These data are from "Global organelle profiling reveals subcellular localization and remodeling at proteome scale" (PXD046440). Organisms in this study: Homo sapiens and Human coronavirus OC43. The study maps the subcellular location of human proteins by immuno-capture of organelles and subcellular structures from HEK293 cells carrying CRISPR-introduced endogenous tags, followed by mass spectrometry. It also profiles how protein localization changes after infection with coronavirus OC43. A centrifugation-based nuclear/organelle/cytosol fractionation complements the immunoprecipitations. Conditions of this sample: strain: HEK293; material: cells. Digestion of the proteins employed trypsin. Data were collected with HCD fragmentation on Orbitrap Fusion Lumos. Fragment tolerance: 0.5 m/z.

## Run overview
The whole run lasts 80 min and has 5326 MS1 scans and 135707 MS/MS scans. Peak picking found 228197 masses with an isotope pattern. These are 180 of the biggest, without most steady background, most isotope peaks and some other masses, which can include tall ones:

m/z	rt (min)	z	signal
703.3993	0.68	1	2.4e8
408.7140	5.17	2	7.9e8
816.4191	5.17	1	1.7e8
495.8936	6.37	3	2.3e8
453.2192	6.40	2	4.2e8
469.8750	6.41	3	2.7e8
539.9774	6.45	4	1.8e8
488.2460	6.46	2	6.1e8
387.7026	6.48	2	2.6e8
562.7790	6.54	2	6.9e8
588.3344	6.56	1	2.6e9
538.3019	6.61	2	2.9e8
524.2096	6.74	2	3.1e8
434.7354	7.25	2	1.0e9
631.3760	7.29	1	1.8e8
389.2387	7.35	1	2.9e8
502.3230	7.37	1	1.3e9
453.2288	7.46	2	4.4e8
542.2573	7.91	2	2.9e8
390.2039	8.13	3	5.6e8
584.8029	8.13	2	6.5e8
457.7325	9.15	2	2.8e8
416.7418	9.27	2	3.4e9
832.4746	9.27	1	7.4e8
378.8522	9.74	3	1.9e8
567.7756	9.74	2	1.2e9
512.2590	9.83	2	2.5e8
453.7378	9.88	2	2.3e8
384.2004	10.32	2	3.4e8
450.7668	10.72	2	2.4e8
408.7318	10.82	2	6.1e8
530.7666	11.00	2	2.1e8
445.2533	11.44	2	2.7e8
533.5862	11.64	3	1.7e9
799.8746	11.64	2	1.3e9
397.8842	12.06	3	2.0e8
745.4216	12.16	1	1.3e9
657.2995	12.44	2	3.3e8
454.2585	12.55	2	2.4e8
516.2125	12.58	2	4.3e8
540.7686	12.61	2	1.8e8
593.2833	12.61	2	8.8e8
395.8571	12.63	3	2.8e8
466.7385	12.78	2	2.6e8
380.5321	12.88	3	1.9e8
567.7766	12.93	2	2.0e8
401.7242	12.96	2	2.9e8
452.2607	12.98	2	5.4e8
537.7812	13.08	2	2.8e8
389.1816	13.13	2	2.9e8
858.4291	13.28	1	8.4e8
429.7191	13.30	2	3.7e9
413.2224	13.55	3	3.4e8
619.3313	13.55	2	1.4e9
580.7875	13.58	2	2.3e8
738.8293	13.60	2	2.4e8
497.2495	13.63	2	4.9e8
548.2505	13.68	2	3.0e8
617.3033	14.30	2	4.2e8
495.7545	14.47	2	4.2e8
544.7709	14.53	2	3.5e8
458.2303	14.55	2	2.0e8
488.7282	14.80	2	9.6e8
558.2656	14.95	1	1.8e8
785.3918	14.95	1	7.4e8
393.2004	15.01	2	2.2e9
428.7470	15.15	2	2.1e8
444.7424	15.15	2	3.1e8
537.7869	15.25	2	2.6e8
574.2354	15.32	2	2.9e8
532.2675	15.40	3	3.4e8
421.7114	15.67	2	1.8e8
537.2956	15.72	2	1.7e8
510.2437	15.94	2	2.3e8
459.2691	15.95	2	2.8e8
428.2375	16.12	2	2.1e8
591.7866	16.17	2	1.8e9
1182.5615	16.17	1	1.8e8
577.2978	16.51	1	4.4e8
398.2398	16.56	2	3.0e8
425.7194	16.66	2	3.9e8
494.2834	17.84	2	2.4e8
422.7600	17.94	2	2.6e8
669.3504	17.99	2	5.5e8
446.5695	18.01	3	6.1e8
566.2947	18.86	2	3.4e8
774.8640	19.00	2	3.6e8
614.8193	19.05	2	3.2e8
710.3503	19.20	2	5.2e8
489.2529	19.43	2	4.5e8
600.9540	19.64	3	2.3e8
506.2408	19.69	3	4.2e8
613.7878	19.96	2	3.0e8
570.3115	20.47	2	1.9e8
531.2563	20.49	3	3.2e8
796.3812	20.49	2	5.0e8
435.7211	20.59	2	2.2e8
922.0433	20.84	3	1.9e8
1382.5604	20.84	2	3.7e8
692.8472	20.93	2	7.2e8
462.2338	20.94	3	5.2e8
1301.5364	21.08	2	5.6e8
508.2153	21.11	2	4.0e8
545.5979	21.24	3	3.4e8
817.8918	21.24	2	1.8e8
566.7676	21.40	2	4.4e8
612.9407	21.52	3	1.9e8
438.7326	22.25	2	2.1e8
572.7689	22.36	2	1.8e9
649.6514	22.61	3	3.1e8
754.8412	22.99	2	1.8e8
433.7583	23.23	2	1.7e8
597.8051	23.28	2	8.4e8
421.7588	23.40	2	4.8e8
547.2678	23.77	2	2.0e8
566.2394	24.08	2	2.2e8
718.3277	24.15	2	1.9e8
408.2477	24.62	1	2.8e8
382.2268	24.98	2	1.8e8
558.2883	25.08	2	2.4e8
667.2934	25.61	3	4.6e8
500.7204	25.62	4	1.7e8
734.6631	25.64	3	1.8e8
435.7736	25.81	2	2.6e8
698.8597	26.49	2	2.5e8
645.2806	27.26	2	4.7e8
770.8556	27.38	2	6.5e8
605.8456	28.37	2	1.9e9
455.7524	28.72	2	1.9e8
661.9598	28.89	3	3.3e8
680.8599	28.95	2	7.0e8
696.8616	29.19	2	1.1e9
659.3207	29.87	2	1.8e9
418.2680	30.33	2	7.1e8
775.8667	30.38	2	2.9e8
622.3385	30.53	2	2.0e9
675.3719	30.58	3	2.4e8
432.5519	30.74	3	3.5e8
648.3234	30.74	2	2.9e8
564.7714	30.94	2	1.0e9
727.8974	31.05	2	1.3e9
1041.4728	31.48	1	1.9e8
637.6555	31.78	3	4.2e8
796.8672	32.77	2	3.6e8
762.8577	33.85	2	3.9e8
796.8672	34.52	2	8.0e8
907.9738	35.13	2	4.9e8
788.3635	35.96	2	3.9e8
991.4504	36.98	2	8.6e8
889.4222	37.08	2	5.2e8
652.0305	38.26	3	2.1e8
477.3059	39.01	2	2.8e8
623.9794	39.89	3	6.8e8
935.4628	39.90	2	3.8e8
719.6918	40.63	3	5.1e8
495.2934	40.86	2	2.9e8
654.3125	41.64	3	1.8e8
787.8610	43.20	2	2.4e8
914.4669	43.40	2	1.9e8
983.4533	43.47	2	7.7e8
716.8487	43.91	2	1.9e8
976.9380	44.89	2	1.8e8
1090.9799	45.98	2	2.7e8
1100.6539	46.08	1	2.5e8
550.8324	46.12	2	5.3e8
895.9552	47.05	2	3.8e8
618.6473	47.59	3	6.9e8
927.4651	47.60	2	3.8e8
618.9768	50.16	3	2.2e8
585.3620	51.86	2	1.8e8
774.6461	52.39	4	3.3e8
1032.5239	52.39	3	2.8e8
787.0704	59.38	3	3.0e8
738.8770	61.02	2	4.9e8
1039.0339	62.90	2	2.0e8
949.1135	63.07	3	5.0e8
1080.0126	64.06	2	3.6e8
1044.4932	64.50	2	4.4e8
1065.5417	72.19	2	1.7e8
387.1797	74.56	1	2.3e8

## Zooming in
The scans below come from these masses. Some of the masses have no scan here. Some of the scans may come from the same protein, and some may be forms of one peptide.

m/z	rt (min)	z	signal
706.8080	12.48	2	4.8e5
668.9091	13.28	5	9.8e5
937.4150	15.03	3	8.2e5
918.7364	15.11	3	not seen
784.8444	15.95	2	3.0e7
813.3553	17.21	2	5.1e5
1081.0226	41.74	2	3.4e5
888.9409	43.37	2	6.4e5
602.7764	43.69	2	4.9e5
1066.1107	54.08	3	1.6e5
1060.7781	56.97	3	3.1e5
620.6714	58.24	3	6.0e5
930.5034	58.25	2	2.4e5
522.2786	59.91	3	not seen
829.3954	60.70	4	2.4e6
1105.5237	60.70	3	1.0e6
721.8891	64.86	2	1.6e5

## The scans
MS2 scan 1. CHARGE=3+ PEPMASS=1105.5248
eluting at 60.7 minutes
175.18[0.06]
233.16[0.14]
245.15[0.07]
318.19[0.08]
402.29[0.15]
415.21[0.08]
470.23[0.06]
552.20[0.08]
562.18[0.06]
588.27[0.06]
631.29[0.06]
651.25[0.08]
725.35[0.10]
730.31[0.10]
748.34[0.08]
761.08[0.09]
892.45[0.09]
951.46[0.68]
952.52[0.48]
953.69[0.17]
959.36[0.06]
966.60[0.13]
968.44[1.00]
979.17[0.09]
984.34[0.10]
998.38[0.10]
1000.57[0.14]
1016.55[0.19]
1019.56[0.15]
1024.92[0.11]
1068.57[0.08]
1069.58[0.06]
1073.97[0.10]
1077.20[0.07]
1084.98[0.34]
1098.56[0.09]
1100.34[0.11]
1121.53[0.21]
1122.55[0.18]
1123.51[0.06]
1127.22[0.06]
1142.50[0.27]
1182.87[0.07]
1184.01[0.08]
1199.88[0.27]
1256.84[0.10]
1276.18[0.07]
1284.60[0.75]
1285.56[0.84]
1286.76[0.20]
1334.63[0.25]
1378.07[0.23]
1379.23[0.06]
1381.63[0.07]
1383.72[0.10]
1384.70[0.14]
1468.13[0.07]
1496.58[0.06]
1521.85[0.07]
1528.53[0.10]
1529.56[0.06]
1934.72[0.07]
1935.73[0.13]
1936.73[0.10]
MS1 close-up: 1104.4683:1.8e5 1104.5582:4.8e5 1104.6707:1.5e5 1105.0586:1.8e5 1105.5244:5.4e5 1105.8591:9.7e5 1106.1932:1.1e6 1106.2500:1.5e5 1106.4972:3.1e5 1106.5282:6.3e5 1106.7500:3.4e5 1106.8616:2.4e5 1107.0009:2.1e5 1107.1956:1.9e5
Possible peptides:
- PYGPM[Oxidation]SVGLDFSLPGMEHVYGIPEHADNLR (very strong, 98%)
From: Neutral alpha-glucosidase AB (GANAB, Q14697)
Peak annotations: 175.18 y1, 233.16 a2, 318.19 b3, 402.29 y3, 415.21 b4, 562.18 b5, 588.27 y5, 631.29 b6-18, 725.35 y6, 730.31 b7-18, 748.34 b7, 761.08 y13^2, 951.46 y8, 952.52 y8 iso1, 966.60 b18^2, 968.44 y17^2, 1024.92 y18^2, 1121.53 y10, 1122.55 y10 iso1, 1182.87 b22^2, 1284.60 y11, 1383.72 y12, 1934.72 y17

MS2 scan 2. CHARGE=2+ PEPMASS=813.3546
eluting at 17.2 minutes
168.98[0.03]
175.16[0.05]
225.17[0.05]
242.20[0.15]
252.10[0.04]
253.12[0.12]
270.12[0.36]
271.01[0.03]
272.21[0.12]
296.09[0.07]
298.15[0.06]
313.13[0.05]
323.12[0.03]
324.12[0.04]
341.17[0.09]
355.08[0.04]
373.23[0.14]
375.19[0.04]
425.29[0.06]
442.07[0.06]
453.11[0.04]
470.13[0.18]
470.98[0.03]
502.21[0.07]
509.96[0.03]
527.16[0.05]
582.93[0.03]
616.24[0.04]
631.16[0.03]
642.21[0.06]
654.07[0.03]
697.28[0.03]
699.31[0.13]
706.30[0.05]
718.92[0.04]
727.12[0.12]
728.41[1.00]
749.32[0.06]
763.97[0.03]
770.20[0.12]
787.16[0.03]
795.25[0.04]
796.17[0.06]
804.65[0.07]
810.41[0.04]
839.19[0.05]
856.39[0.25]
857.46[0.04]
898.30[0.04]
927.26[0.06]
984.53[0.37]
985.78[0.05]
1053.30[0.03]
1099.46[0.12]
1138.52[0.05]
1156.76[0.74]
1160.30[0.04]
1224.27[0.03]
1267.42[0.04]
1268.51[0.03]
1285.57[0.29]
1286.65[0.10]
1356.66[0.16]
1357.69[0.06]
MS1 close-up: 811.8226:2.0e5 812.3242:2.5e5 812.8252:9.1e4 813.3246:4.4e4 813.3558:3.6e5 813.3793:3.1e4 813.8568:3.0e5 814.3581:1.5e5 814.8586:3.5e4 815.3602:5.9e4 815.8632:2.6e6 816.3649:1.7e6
Possible peptides:
- [Carbamidomethyl]-DPAEGDGAQPEETPR (weak, 50%)
- D[Carbamidomethyl]PAEGDGAQPEETPR (very weak, 35%)
From: Neutral alpha-glucosidase AB (GANAB, Q14697)
Peak annotations (first sequence): 175.16 y1, 242.20 a2, 252.10 b2-18, 253.12 b2-17, 270.12 b2, 272.21 y2, 313.13 a3, 323.12 b3-18, 341.17 b3, 373.23 y3, 470.13 b4, 470.98 b4 iso1, 502.21 y4, 527.16 b5, 642.21 b6, 699.31 b7, 728.41 y6, 770.20 b8, 856.39 y7, 857.46 y7 iso1, 898.30 b9, 984.53 y9, 1099.46 y10, 1138.52 y11-18, 1156.76 y11, 1285.57 y12, 1286.65 y12 iso1, 1356.66 y13, 1357.69 y13 iso1

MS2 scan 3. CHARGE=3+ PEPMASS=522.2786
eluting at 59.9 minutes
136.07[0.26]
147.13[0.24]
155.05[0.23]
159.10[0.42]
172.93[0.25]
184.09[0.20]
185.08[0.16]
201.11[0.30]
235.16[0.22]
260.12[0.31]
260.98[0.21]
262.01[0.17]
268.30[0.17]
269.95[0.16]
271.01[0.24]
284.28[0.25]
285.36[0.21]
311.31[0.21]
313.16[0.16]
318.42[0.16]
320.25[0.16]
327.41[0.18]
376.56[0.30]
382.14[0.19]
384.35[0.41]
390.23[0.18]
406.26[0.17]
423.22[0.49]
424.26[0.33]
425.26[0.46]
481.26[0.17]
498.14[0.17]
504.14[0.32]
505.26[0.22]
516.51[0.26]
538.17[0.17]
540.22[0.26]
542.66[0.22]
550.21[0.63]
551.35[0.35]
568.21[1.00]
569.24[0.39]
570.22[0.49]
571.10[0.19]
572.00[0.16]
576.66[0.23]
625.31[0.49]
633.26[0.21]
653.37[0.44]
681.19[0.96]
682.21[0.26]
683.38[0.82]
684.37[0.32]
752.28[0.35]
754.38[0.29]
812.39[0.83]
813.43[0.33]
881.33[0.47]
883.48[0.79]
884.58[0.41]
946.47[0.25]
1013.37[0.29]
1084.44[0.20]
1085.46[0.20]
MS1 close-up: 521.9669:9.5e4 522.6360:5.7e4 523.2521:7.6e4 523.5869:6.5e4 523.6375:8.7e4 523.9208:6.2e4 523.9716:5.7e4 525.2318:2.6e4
Possible peptides:
- PGINVASDWSIHLR (very strong, 99%)
From: Neutral alpha-glucosidase AB (GANAB, Q14697)
Peak annotations: 155.05 b2, 159.10 Imm-W, 268.30 b3, 311.31 b7-18^2, 313.16 y5^2, 320.25 b7^2, 382.14 b4, 406.26 y6^2, 425.26 y3, 481.26 b5, 516.51 precursor-18^3, 538.17 y4, 542.66 y9^2, 625.31 y5, 754.38 b8, 1013.37 y8, 1084.44 y9

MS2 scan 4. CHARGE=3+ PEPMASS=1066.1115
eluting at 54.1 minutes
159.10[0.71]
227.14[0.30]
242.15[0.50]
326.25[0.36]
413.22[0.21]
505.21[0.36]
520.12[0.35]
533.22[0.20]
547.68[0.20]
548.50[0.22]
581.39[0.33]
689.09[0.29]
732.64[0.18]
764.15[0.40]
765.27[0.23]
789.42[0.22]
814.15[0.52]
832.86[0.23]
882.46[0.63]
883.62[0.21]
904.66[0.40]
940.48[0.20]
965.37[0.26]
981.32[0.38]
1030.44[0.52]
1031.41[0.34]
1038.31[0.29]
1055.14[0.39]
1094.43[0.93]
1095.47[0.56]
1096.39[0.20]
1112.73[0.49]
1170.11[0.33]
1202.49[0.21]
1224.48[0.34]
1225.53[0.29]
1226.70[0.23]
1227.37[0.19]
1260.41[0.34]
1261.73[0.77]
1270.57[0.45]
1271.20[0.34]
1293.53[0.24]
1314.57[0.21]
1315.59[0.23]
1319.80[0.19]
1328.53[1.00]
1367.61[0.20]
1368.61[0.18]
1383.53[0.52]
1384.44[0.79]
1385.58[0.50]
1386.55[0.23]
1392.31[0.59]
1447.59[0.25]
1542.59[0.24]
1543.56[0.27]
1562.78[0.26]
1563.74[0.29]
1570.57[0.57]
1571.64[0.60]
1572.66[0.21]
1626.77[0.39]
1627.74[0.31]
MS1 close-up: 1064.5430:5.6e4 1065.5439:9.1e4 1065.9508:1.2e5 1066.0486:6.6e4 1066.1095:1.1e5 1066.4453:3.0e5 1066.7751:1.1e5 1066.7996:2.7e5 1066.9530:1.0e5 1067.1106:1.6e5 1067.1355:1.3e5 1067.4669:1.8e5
Possible peptides:
- [Carbamidomethyl]-TRDGSDYEGWC[Carbamidomethyl]WPGSAGYPDFTNPTM[Oxidation]R (weak, 50%)
- TRD[Carbamidomethyl]GSDYEGWC[Carbamidomethyl]WPGSAGYPDFTNPTM[Oxidation]R (very weak, 5%)
- TRDGSD[Carbamidomethyl]YEGWC[Carbamidomethyl]WPGSAGYPDFTNPTM[Oxidation]R (very weak, 5%)
From: Neutral alpha-glucosidase AB (GANAB, Q14697), if the peptide is right
Peak annotations (first sequence): 159.10 Imm-W, 413.22 b3-17, 520.12 y4, 547.68 y9^2, 689.09 b6, 814.15 y15^2, 882.46 y7, 883.62 y7 iso1, 981.32 b8, 1038.31 b9, 1094.43 y9, 1095.47 y9 iso1, 1224.48 b10, 1225.53 b10 iso1, 1314.57 y11, 1367.61 y12-18 or b11-17, 1384.44 b11 or y24^2, 1542.59 a12, 1570.57 b12, 1571.64 b12 iso1, 1626.77 y15, 1627.74 y15 iso1

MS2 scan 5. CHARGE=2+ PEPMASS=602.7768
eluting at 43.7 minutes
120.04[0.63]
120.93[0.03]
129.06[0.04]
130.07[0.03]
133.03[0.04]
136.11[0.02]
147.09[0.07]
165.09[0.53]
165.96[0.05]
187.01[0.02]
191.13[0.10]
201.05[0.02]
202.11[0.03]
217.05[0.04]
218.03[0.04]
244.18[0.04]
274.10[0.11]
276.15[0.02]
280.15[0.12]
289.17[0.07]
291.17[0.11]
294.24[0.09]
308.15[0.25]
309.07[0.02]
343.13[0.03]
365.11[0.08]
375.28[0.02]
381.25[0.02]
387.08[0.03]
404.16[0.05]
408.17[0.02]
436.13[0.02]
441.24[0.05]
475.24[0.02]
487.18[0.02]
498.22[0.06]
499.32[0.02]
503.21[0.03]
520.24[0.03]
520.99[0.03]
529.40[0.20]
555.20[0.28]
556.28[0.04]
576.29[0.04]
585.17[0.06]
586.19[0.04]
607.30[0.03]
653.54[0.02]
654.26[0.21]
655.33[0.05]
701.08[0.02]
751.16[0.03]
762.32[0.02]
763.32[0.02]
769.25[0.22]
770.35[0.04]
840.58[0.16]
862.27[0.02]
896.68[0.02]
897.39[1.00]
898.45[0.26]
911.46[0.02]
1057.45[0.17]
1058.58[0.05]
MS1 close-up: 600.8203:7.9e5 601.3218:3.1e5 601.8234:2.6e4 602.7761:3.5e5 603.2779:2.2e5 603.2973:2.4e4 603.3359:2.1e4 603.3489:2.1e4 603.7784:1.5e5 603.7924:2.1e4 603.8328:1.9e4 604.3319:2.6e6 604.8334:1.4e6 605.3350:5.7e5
Possible peptides:
- FC[Carbamidomethyl]GADVGGFFK (very strong, 99%)
From: Neutral alpha-glucosidase AB (GANAB, Q14697)
Peak annotations: 129.06 y1-18, 147.09 y1, 276.15 y2-18, 280.15 a2, 294.24 y2, 308.15 b2, 365.11 b3, 408.17 a4, 436.13 b4, 441.24 y3, 498.22 y4, 499.32 y4 iso1, 529.40 y10^2, 555.20 y5, 556.28 y5 iso1, 654.26 y6, 655.33 y6 iso1, 769.25 y7, 770.35 y7 iso1, 840.58 y8, 897.39 y9, 898.45 y9 iso1, 911.46 b9, 1057.45 y10

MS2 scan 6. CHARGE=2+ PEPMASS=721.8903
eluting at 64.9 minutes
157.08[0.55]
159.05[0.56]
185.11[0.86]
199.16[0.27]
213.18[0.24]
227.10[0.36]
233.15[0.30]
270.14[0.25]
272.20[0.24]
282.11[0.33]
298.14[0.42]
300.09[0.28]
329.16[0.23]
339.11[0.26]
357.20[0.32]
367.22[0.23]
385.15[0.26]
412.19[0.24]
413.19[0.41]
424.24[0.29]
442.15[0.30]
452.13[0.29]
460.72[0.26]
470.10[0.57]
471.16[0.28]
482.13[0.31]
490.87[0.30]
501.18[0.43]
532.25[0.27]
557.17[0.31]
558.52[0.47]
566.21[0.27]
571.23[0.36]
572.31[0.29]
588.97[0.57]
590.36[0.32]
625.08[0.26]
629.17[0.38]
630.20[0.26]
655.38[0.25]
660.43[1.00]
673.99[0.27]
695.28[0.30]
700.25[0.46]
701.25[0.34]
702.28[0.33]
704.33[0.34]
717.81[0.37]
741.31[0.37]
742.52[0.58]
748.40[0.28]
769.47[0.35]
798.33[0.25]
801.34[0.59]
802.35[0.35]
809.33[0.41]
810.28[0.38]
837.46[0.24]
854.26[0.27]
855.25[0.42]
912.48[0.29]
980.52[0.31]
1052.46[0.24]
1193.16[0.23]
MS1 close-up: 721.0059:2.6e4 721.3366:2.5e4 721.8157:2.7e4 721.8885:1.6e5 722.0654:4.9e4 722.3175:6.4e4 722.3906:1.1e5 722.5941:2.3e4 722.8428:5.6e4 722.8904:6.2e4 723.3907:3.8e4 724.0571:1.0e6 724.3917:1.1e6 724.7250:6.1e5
Possible peptides:
- ALLDSLQLGPDSLT (very strong, 99%)
From: Neutral alpha-glucosidase AB (GANAB, Q14697)
Peak annotations: 157.08 a2, 185.11 b2, 233.15 y2, 270.14 a3, 298.14 b3, 385.15 a4, 413.19 b4, 482.13 b5-18, 532.25 y5, 702.28 y7, 741.31 b7, 837.46 b8-17

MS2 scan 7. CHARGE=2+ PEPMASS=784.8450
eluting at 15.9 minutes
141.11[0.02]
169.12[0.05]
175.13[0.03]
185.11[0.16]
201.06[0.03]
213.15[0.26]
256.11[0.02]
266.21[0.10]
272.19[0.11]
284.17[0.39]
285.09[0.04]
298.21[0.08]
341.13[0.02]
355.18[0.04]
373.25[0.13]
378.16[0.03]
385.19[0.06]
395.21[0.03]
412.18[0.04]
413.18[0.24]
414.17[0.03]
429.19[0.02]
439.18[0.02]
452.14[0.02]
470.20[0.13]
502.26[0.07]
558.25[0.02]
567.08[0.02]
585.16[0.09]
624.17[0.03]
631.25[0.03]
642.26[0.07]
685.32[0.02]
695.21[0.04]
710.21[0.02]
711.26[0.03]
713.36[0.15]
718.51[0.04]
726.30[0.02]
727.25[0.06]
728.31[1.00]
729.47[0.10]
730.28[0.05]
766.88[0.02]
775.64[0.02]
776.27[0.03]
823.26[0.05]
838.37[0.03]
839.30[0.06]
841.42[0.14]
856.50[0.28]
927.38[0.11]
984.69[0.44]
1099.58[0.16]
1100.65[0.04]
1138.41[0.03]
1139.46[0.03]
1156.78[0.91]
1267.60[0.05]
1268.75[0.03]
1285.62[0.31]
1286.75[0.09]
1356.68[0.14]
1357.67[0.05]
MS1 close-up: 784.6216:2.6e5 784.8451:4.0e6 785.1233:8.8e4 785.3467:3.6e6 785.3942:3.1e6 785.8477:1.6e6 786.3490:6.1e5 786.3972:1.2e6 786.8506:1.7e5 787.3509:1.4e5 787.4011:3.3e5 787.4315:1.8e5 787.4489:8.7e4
Possible peptides:
- DPAEGDGAQPEETPR (very strong, 99%)
From: Neutral alpha-glucosidase AB (GANAB, Q14697)
Peak annotations: 175.13 y1, 185.11 a2, 213.15 b2, 256.11 a3, 266.21 b3-18, 272.19 y2, 284.17 b3, 355.18 y3-18, 373.25 y3, 385.19 a4, 395.21 b4-18, 413.18 b4, 414.17 b4 iso1, 452.14 b5-18, 470.20 b5, 502.26 y4, 585.16 b6, 624.17 b7-18, 631.25 y5, 642.26 b7, 685.32 a8, 695.21 b8-18, 713.36 b8, 728.31 y6, 729.47 y6 iso1, 838.37 y7-18, 841.42 b9, 856.50 y7, 927.38 y8, 984.69 y9, 1099.58 y10, 1100.65 y10 iso1, 1139.46 y11-17, 1156.78 y11, 1267.60 y12-18, 1268.75 y12-18 iso1, 1285.62 y12, 1286.75 y12 iso1, 1356.68 y13, 1357.67 y13 iso1

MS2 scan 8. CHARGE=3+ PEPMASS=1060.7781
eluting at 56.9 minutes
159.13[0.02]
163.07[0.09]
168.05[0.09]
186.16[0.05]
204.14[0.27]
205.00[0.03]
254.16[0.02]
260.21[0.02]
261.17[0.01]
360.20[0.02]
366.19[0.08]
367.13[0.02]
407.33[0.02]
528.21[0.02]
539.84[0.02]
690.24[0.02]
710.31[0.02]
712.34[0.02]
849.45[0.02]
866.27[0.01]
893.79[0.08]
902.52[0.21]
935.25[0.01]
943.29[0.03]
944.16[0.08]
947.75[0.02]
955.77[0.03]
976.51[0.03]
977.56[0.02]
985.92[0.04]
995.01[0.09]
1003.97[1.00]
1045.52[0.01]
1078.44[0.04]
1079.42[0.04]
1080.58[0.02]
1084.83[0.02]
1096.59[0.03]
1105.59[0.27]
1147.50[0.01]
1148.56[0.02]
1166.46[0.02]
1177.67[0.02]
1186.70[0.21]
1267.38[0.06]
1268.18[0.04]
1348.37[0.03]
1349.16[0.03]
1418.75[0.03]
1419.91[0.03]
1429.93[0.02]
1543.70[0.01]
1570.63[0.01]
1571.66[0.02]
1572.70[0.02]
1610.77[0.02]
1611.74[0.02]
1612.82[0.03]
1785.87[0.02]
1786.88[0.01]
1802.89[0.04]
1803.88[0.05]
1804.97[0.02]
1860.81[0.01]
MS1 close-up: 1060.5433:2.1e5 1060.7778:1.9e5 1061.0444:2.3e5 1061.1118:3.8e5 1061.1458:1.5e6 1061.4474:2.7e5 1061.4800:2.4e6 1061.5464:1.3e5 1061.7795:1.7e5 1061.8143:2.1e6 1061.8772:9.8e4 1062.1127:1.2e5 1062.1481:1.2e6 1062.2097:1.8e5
Possible peptides:
- [Carbamidomethyl]-TRDGSDYEGWC[Carbamidomethyl]WPGSAGYPDFTNPTMR (very weak, 35%)
From: Neutral alpha-glucosidase AB (GANAB, Q14697), if the peptide is right
Peak annotations: 204.14 y3^2, 407.33 y3, 1078.44 y9, 1570.63 b12, 1610.77 y15

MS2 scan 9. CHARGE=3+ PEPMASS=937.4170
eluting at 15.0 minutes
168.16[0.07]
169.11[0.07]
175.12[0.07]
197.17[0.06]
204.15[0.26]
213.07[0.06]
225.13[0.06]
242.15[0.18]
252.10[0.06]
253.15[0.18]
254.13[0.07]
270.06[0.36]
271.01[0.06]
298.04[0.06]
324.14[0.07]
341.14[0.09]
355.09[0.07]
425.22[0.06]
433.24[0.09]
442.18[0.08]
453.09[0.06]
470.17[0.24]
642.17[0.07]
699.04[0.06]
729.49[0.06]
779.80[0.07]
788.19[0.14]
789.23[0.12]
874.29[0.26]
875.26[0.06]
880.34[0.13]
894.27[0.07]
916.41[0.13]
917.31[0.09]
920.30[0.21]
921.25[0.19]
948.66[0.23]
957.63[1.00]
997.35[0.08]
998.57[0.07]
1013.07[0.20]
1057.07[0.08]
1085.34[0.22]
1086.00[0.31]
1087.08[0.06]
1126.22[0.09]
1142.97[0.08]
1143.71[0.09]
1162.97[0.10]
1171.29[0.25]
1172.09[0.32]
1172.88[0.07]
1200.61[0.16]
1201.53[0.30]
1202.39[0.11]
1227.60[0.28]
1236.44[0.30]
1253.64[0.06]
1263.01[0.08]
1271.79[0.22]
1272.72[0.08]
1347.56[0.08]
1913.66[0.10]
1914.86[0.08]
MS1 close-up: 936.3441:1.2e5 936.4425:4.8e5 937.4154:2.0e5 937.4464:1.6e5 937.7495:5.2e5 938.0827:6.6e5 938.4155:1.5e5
Possible peptides:
- [Carbamidomethyl]-DPAEGDGAQPEETPRDGDKPEETQGK (very weak, 30%)
From: Neutral alpha-glucosidase AB (GANAB, Q14697), if the peptide is right
Peak annotations: 204.15 y2, 242.15 a2, 252.10 b2-18, 270.06 b2, 341.14 b3, 433.24 y4, 442.18 a4, 453.09 b4-17, 470.17 b4, 642.17 b6, 779.80 y14^2, 880.34 b9-18 or y25^3, 916.41 y8, 917.31 y8 iso1, 1085.34 y20^2, 1142.97 y21^2, 1171.29 y22^2, 1236.44 b12-17, 1253.64 b12

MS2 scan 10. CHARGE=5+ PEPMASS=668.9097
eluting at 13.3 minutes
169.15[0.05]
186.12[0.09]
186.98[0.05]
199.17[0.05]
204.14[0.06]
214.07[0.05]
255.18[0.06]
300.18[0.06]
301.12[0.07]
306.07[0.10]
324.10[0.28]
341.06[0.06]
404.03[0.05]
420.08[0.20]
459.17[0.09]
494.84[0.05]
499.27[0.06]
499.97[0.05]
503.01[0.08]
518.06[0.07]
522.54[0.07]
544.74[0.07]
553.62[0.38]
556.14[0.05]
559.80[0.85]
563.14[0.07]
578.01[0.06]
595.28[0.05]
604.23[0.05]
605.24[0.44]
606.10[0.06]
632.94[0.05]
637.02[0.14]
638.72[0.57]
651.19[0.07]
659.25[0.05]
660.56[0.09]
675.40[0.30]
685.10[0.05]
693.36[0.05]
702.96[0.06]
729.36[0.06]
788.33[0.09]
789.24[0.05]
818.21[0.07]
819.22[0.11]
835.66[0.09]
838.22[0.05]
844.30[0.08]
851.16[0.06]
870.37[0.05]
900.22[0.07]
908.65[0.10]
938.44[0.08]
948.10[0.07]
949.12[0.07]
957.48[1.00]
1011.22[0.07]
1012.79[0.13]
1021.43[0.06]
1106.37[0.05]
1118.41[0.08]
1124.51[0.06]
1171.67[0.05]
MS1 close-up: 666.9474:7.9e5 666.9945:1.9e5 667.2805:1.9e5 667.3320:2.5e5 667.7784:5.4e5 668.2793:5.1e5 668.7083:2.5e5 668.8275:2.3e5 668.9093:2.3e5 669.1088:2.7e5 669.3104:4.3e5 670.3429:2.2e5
Possible peptides:
- VSQGSKDPAEGDGAQPEETPRDGDKPEETQ[Deamidated]GK (very weak, 35%)
From: Neutral alpha-glucosidase AB (GANAB, Q14697), if the peptide is right
Peak annotations: 169.15 b2-18, 186.12 y2-18, 204.14 y2, 459.17 b5, 563.14 y5, 638.72 y17^3, 675.40 y6-17 or y18-18^3, 870.37 b9, 908.65 y16^2, 957.48 y17^2, 1012.79 y18-18^2 or y18-17^2, 1021.43 y18^2

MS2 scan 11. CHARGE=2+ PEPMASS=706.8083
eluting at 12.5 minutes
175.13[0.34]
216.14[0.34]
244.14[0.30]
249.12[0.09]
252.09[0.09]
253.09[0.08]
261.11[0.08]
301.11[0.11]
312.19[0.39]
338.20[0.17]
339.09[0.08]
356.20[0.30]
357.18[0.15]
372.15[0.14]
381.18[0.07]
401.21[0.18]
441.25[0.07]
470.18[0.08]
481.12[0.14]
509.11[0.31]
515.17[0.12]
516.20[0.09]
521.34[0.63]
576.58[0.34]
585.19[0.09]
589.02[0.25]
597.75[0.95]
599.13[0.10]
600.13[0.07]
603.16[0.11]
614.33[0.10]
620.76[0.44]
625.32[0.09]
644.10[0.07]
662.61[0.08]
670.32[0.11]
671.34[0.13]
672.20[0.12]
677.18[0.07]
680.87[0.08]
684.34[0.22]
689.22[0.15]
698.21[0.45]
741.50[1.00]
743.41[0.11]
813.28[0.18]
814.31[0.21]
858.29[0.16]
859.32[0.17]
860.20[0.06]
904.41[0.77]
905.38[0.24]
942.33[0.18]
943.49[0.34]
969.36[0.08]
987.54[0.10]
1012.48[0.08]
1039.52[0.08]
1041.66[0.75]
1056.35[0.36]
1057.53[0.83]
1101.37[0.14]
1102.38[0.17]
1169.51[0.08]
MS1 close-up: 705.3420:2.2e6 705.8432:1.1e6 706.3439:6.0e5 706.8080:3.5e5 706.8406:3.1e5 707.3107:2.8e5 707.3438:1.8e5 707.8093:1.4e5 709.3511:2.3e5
Possible peptides:
- [Carbamidomethyl]-DAQHYGGWEHR (weak, 55%)
- D[Carbamidomethyl]AQHYGGWEHR (very weak, 35%)
From: Neutral alpha-glucosidase AB (GANAB, Q14697)
Peak annotations (first sequence): 175.13 y1, 216.14 a2, 244.14 b2, 312.19 y2, 372.15 b3, 441.25 y3, 509.11 b4, 521.34 y8^2, 585.19 y9^2, 620.76 y10^2, 684.34 y5, 698.21 precursor-18^2, 741.50 y6, 904.41 y7, 905.38 y7 iso1, 1041.66 y8, 1101.37 b9, 1169.51 y9

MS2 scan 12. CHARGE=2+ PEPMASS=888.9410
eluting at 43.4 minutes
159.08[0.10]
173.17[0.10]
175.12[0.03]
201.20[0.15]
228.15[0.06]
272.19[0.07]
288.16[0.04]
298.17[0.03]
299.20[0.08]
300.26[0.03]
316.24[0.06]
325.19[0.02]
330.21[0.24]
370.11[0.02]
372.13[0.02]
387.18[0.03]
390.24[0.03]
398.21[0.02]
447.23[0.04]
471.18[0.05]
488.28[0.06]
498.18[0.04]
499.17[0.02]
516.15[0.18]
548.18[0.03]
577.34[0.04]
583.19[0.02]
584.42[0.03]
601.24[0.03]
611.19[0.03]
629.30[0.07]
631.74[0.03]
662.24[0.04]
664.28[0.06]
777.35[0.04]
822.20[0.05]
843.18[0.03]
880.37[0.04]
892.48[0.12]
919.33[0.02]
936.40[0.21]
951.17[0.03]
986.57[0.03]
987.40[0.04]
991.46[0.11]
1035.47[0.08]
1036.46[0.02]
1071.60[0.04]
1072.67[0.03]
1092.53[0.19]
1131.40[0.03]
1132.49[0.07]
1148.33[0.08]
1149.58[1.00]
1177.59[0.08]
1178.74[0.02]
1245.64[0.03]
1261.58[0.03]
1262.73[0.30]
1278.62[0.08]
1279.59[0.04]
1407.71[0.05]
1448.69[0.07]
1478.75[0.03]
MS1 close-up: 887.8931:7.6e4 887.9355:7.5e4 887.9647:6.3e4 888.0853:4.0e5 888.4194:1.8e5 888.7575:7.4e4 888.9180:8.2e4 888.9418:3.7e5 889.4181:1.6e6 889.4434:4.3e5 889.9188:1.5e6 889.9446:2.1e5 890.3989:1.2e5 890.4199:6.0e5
Possible peptides:
- LNAAETWVDISSNTAGK (very strong, 99%)
From: Neutral alpha-glucosidase AB (GANAB, Q14697)
Peak annotations: 159.08 Imm-W, 228.15 b2, 299.20 b3, 370.11 b4, 471.18 a5, 577.34 y6, 583.19 b6-17, 664.28 y7, 777.35 y8, 892.48 y9, 991.46 y10, 1177.59 y11, 1178.74 y11 iso1, 1261.58 y12-17, 1278.62 y12, 1279.59 y12 iso1, 1407.71 y13, 1478.75 y14

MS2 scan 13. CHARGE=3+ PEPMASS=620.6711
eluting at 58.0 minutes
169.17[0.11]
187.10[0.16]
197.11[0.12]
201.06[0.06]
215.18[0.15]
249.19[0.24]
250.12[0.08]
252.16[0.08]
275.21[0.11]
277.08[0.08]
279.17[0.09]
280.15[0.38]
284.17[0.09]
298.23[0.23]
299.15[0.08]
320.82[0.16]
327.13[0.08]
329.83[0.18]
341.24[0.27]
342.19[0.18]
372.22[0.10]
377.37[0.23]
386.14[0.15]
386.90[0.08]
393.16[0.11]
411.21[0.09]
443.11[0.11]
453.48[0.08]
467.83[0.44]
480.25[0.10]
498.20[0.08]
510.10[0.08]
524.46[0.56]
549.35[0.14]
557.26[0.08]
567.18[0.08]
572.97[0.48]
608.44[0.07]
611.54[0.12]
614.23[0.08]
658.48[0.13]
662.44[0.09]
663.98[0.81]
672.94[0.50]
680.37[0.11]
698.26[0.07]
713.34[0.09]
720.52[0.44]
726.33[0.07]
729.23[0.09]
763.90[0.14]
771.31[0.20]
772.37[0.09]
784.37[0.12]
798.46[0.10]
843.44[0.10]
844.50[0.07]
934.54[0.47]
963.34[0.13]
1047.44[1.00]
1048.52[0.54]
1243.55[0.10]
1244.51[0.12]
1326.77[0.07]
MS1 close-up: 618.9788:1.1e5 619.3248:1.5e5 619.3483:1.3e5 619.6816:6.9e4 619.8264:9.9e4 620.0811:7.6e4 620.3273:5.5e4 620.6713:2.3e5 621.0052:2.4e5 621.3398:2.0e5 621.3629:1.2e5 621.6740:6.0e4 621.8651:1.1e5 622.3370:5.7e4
Possible peptides:
- HHGPQTLYLPVTLSSIP (very strong, 99%)
From: Neutral alpha-glucosidase AB (GANAB, Q14697)
Peak annotations: 215.18 b4^2, 275.21 b2, 279.17 b5^2, 298.23 y3-18, 329.83 b6^2, 411.21 b4-18, 467.83 b8^2, 498.20 y5-18, 524.46 b9^2, 557.26 b5, 572.97 b10^2, 658.48 b6, 663.98 b12-18^2, 672.94 b12^2, 698.26 y7-18, 720.52 b13-18^2, 729.23 b13^2, 763.90 b14-18^2, 771.31 b7, 772.37 b7 iso1, 934.54 b8, 1047.44 b9, 1048.52 b9 iso1, 1243.55 b11, 1326.77 b12-18

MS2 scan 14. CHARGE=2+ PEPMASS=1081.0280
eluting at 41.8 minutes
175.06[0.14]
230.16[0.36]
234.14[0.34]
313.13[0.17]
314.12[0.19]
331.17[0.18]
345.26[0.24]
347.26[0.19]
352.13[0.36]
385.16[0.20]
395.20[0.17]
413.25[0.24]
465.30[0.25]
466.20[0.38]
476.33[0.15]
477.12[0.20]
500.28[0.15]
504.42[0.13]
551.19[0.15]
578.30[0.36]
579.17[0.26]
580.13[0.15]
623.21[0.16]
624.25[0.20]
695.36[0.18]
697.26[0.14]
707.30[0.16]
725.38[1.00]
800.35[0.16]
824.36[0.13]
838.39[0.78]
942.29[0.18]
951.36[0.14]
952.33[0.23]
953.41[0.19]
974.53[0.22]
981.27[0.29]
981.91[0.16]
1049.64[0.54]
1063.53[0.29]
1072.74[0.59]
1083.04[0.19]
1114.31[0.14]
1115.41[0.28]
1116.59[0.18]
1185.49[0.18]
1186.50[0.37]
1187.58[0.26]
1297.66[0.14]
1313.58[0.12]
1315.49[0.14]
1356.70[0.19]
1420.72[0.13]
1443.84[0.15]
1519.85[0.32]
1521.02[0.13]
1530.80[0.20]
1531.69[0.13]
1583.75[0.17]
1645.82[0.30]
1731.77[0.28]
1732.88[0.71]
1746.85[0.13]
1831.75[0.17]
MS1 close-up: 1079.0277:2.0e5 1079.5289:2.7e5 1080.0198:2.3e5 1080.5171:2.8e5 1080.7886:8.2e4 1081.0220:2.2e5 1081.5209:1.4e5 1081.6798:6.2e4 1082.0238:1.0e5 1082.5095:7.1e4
Possible peptides:
- DVHNIYGLYVHM[Oxidation]ATADGLR (weak, 55%)
- WGSALLSRNHSLEEEFER isolated at M+1 (very weak, 10%)
From: Neutral alpha-glucosidase AB (GANAB, Q14697), if the peptide is right
Peak annotations (first sequence): 175.06 y1, 345.26 y3, 352.13 b3, 466.20 b4, 551.19 a5, 725.38 b6-17

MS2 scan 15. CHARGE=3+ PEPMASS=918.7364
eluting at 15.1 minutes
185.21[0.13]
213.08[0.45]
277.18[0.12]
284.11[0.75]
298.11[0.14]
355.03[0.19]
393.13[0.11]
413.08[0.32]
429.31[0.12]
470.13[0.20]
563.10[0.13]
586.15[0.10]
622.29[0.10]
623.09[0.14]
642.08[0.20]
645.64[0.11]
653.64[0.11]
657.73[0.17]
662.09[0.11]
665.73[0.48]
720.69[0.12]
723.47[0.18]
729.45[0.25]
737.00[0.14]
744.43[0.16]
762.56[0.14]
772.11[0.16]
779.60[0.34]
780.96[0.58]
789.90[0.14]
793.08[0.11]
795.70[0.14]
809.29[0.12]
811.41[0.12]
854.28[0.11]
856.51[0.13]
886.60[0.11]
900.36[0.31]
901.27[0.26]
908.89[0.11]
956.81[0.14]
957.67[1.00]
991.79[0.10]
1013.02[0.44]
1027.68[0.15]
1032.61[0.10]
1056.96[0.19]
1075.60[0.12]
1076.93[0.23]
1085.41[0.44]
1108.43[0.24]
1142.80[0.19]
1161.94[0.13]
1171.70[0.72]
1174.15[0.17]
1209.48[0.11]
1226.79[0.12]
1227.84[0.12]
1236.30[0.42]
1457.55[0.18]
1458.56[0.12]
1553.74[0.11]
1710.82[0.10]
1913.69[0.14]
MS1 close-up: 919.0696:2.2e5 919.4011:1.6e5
Compared with scan 7, this peptide measures about 1185.51 Da heavier. Shared peaks include scan 7's b2, b3, b4, b5 and b7. Moved by the same mass: scan 7's y2 to 1457.55 (y13 here), y6 to 1913.69 (y17 here).
Possible peptides:
- DPAEGDGAQPEETPRDGDKPEETQ[Deamidated]GK (moderate, 80%)
From: Neutral alpha-glucosidase AB (GANAB, Q14697), if the peptide is right
Peak annotations: 213.08 b2, 284.11 b3, 413.08 b4, 470.13 b5, 563.10 y5, 642.08 b7, 729.45 y13^2, 762.56 y21^3, 779.60 y14^2, 908.89 y16^2, 957.67 y17^2, 1056.96 y19^2, 1085.41 y20^2, 1142.80 y21^2, 1171.70 y22^2, 1236.30 y23^2, 1457.55 y13, 1458.56 y13 iso1, 1913.69 y17

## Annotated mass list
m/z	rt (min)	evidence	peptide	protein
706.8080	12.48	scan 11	[Carbamidomethyl]-DAQHYGGWEHR (site uncertain)	GANAB
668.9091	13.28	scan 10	VSQGSKDPAEGDGAQPEETPRDGDKPEETQ[Deamidated]GK (only a guess)	GANAB, if the peptide is right
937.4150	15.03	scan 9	[Carbamidomethyl]-DPAEGDGAQPEETPRDGDKPEETQGK (only a guess)	GANAB, if the peptide is right
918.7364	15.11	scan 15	DPAEGDGAQPEETPRDGDKPEETQ[Deamidated]GK (uncertain)	GANAB, if the peptide is right
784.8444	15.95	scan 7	DPAEGDGAQPEETPR	GANAB
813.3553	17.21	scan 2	[Carbamidomethyl]-DPAEGDGAQPEETPR (site uncertain)	GANAB
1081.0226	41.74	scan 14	DVHNIYGLYVHM[Oxidation]ATADGLR (uncertain)	GANAB, if the peptide is right
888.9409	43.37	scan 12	LNAAETWVDISSNTAGK	GANAB
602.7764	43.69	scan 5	FC[Carbamidomethyl]GADVGGFFK	GANAB
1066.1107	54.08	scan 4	[Carbamidomethyl]-TRDGSDYEGWC[Carbamidomethyl]WPGSAGYPDFTNPTM[Oxidation]R (uncertain)	GANAB, if the peptide is right
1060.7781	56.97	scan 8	[Carbamidomethyl]-TRDGSDYEGWC[Carbamidomethyl]WPGSAGYPDFTNPTMR (only a guess)	GANAB, if the peptide is right
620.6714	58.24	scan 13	HHGPQTLYLPVTLSSIP	GANAB
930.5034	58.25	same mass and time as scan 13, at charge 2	HHGPQTLYLPVTLSSIP	GANAB
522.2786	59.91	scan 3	PGINVASDWSIHLR	GANAB
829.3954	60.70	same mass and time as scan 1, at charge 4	PYGPM[Oxidation]SVGLDFSLPGMEHVYGIPEHADNLR	GANAB
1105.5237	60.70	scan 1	PYGPM[Oxidation]SVGLDFSLPGMEHVYGIPEHADNLR	GANAB
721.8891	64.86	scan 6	ALLDSLQLGPDSLT	GANAB

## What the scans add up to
- Scans 1, 2, 3, 5, 6, 7, 11, 12 and 13: 8 peptides of Neutral alpha-glucosidase AB (GANAB, Q14697). These scans cover residues 62-75, 192-206, 238-267, 316-332, 559-569, 643-653, 785-801 and 931-944 of its 944 residues. Scans 4, 8, 9, 10, 14 and 15 may belong here too.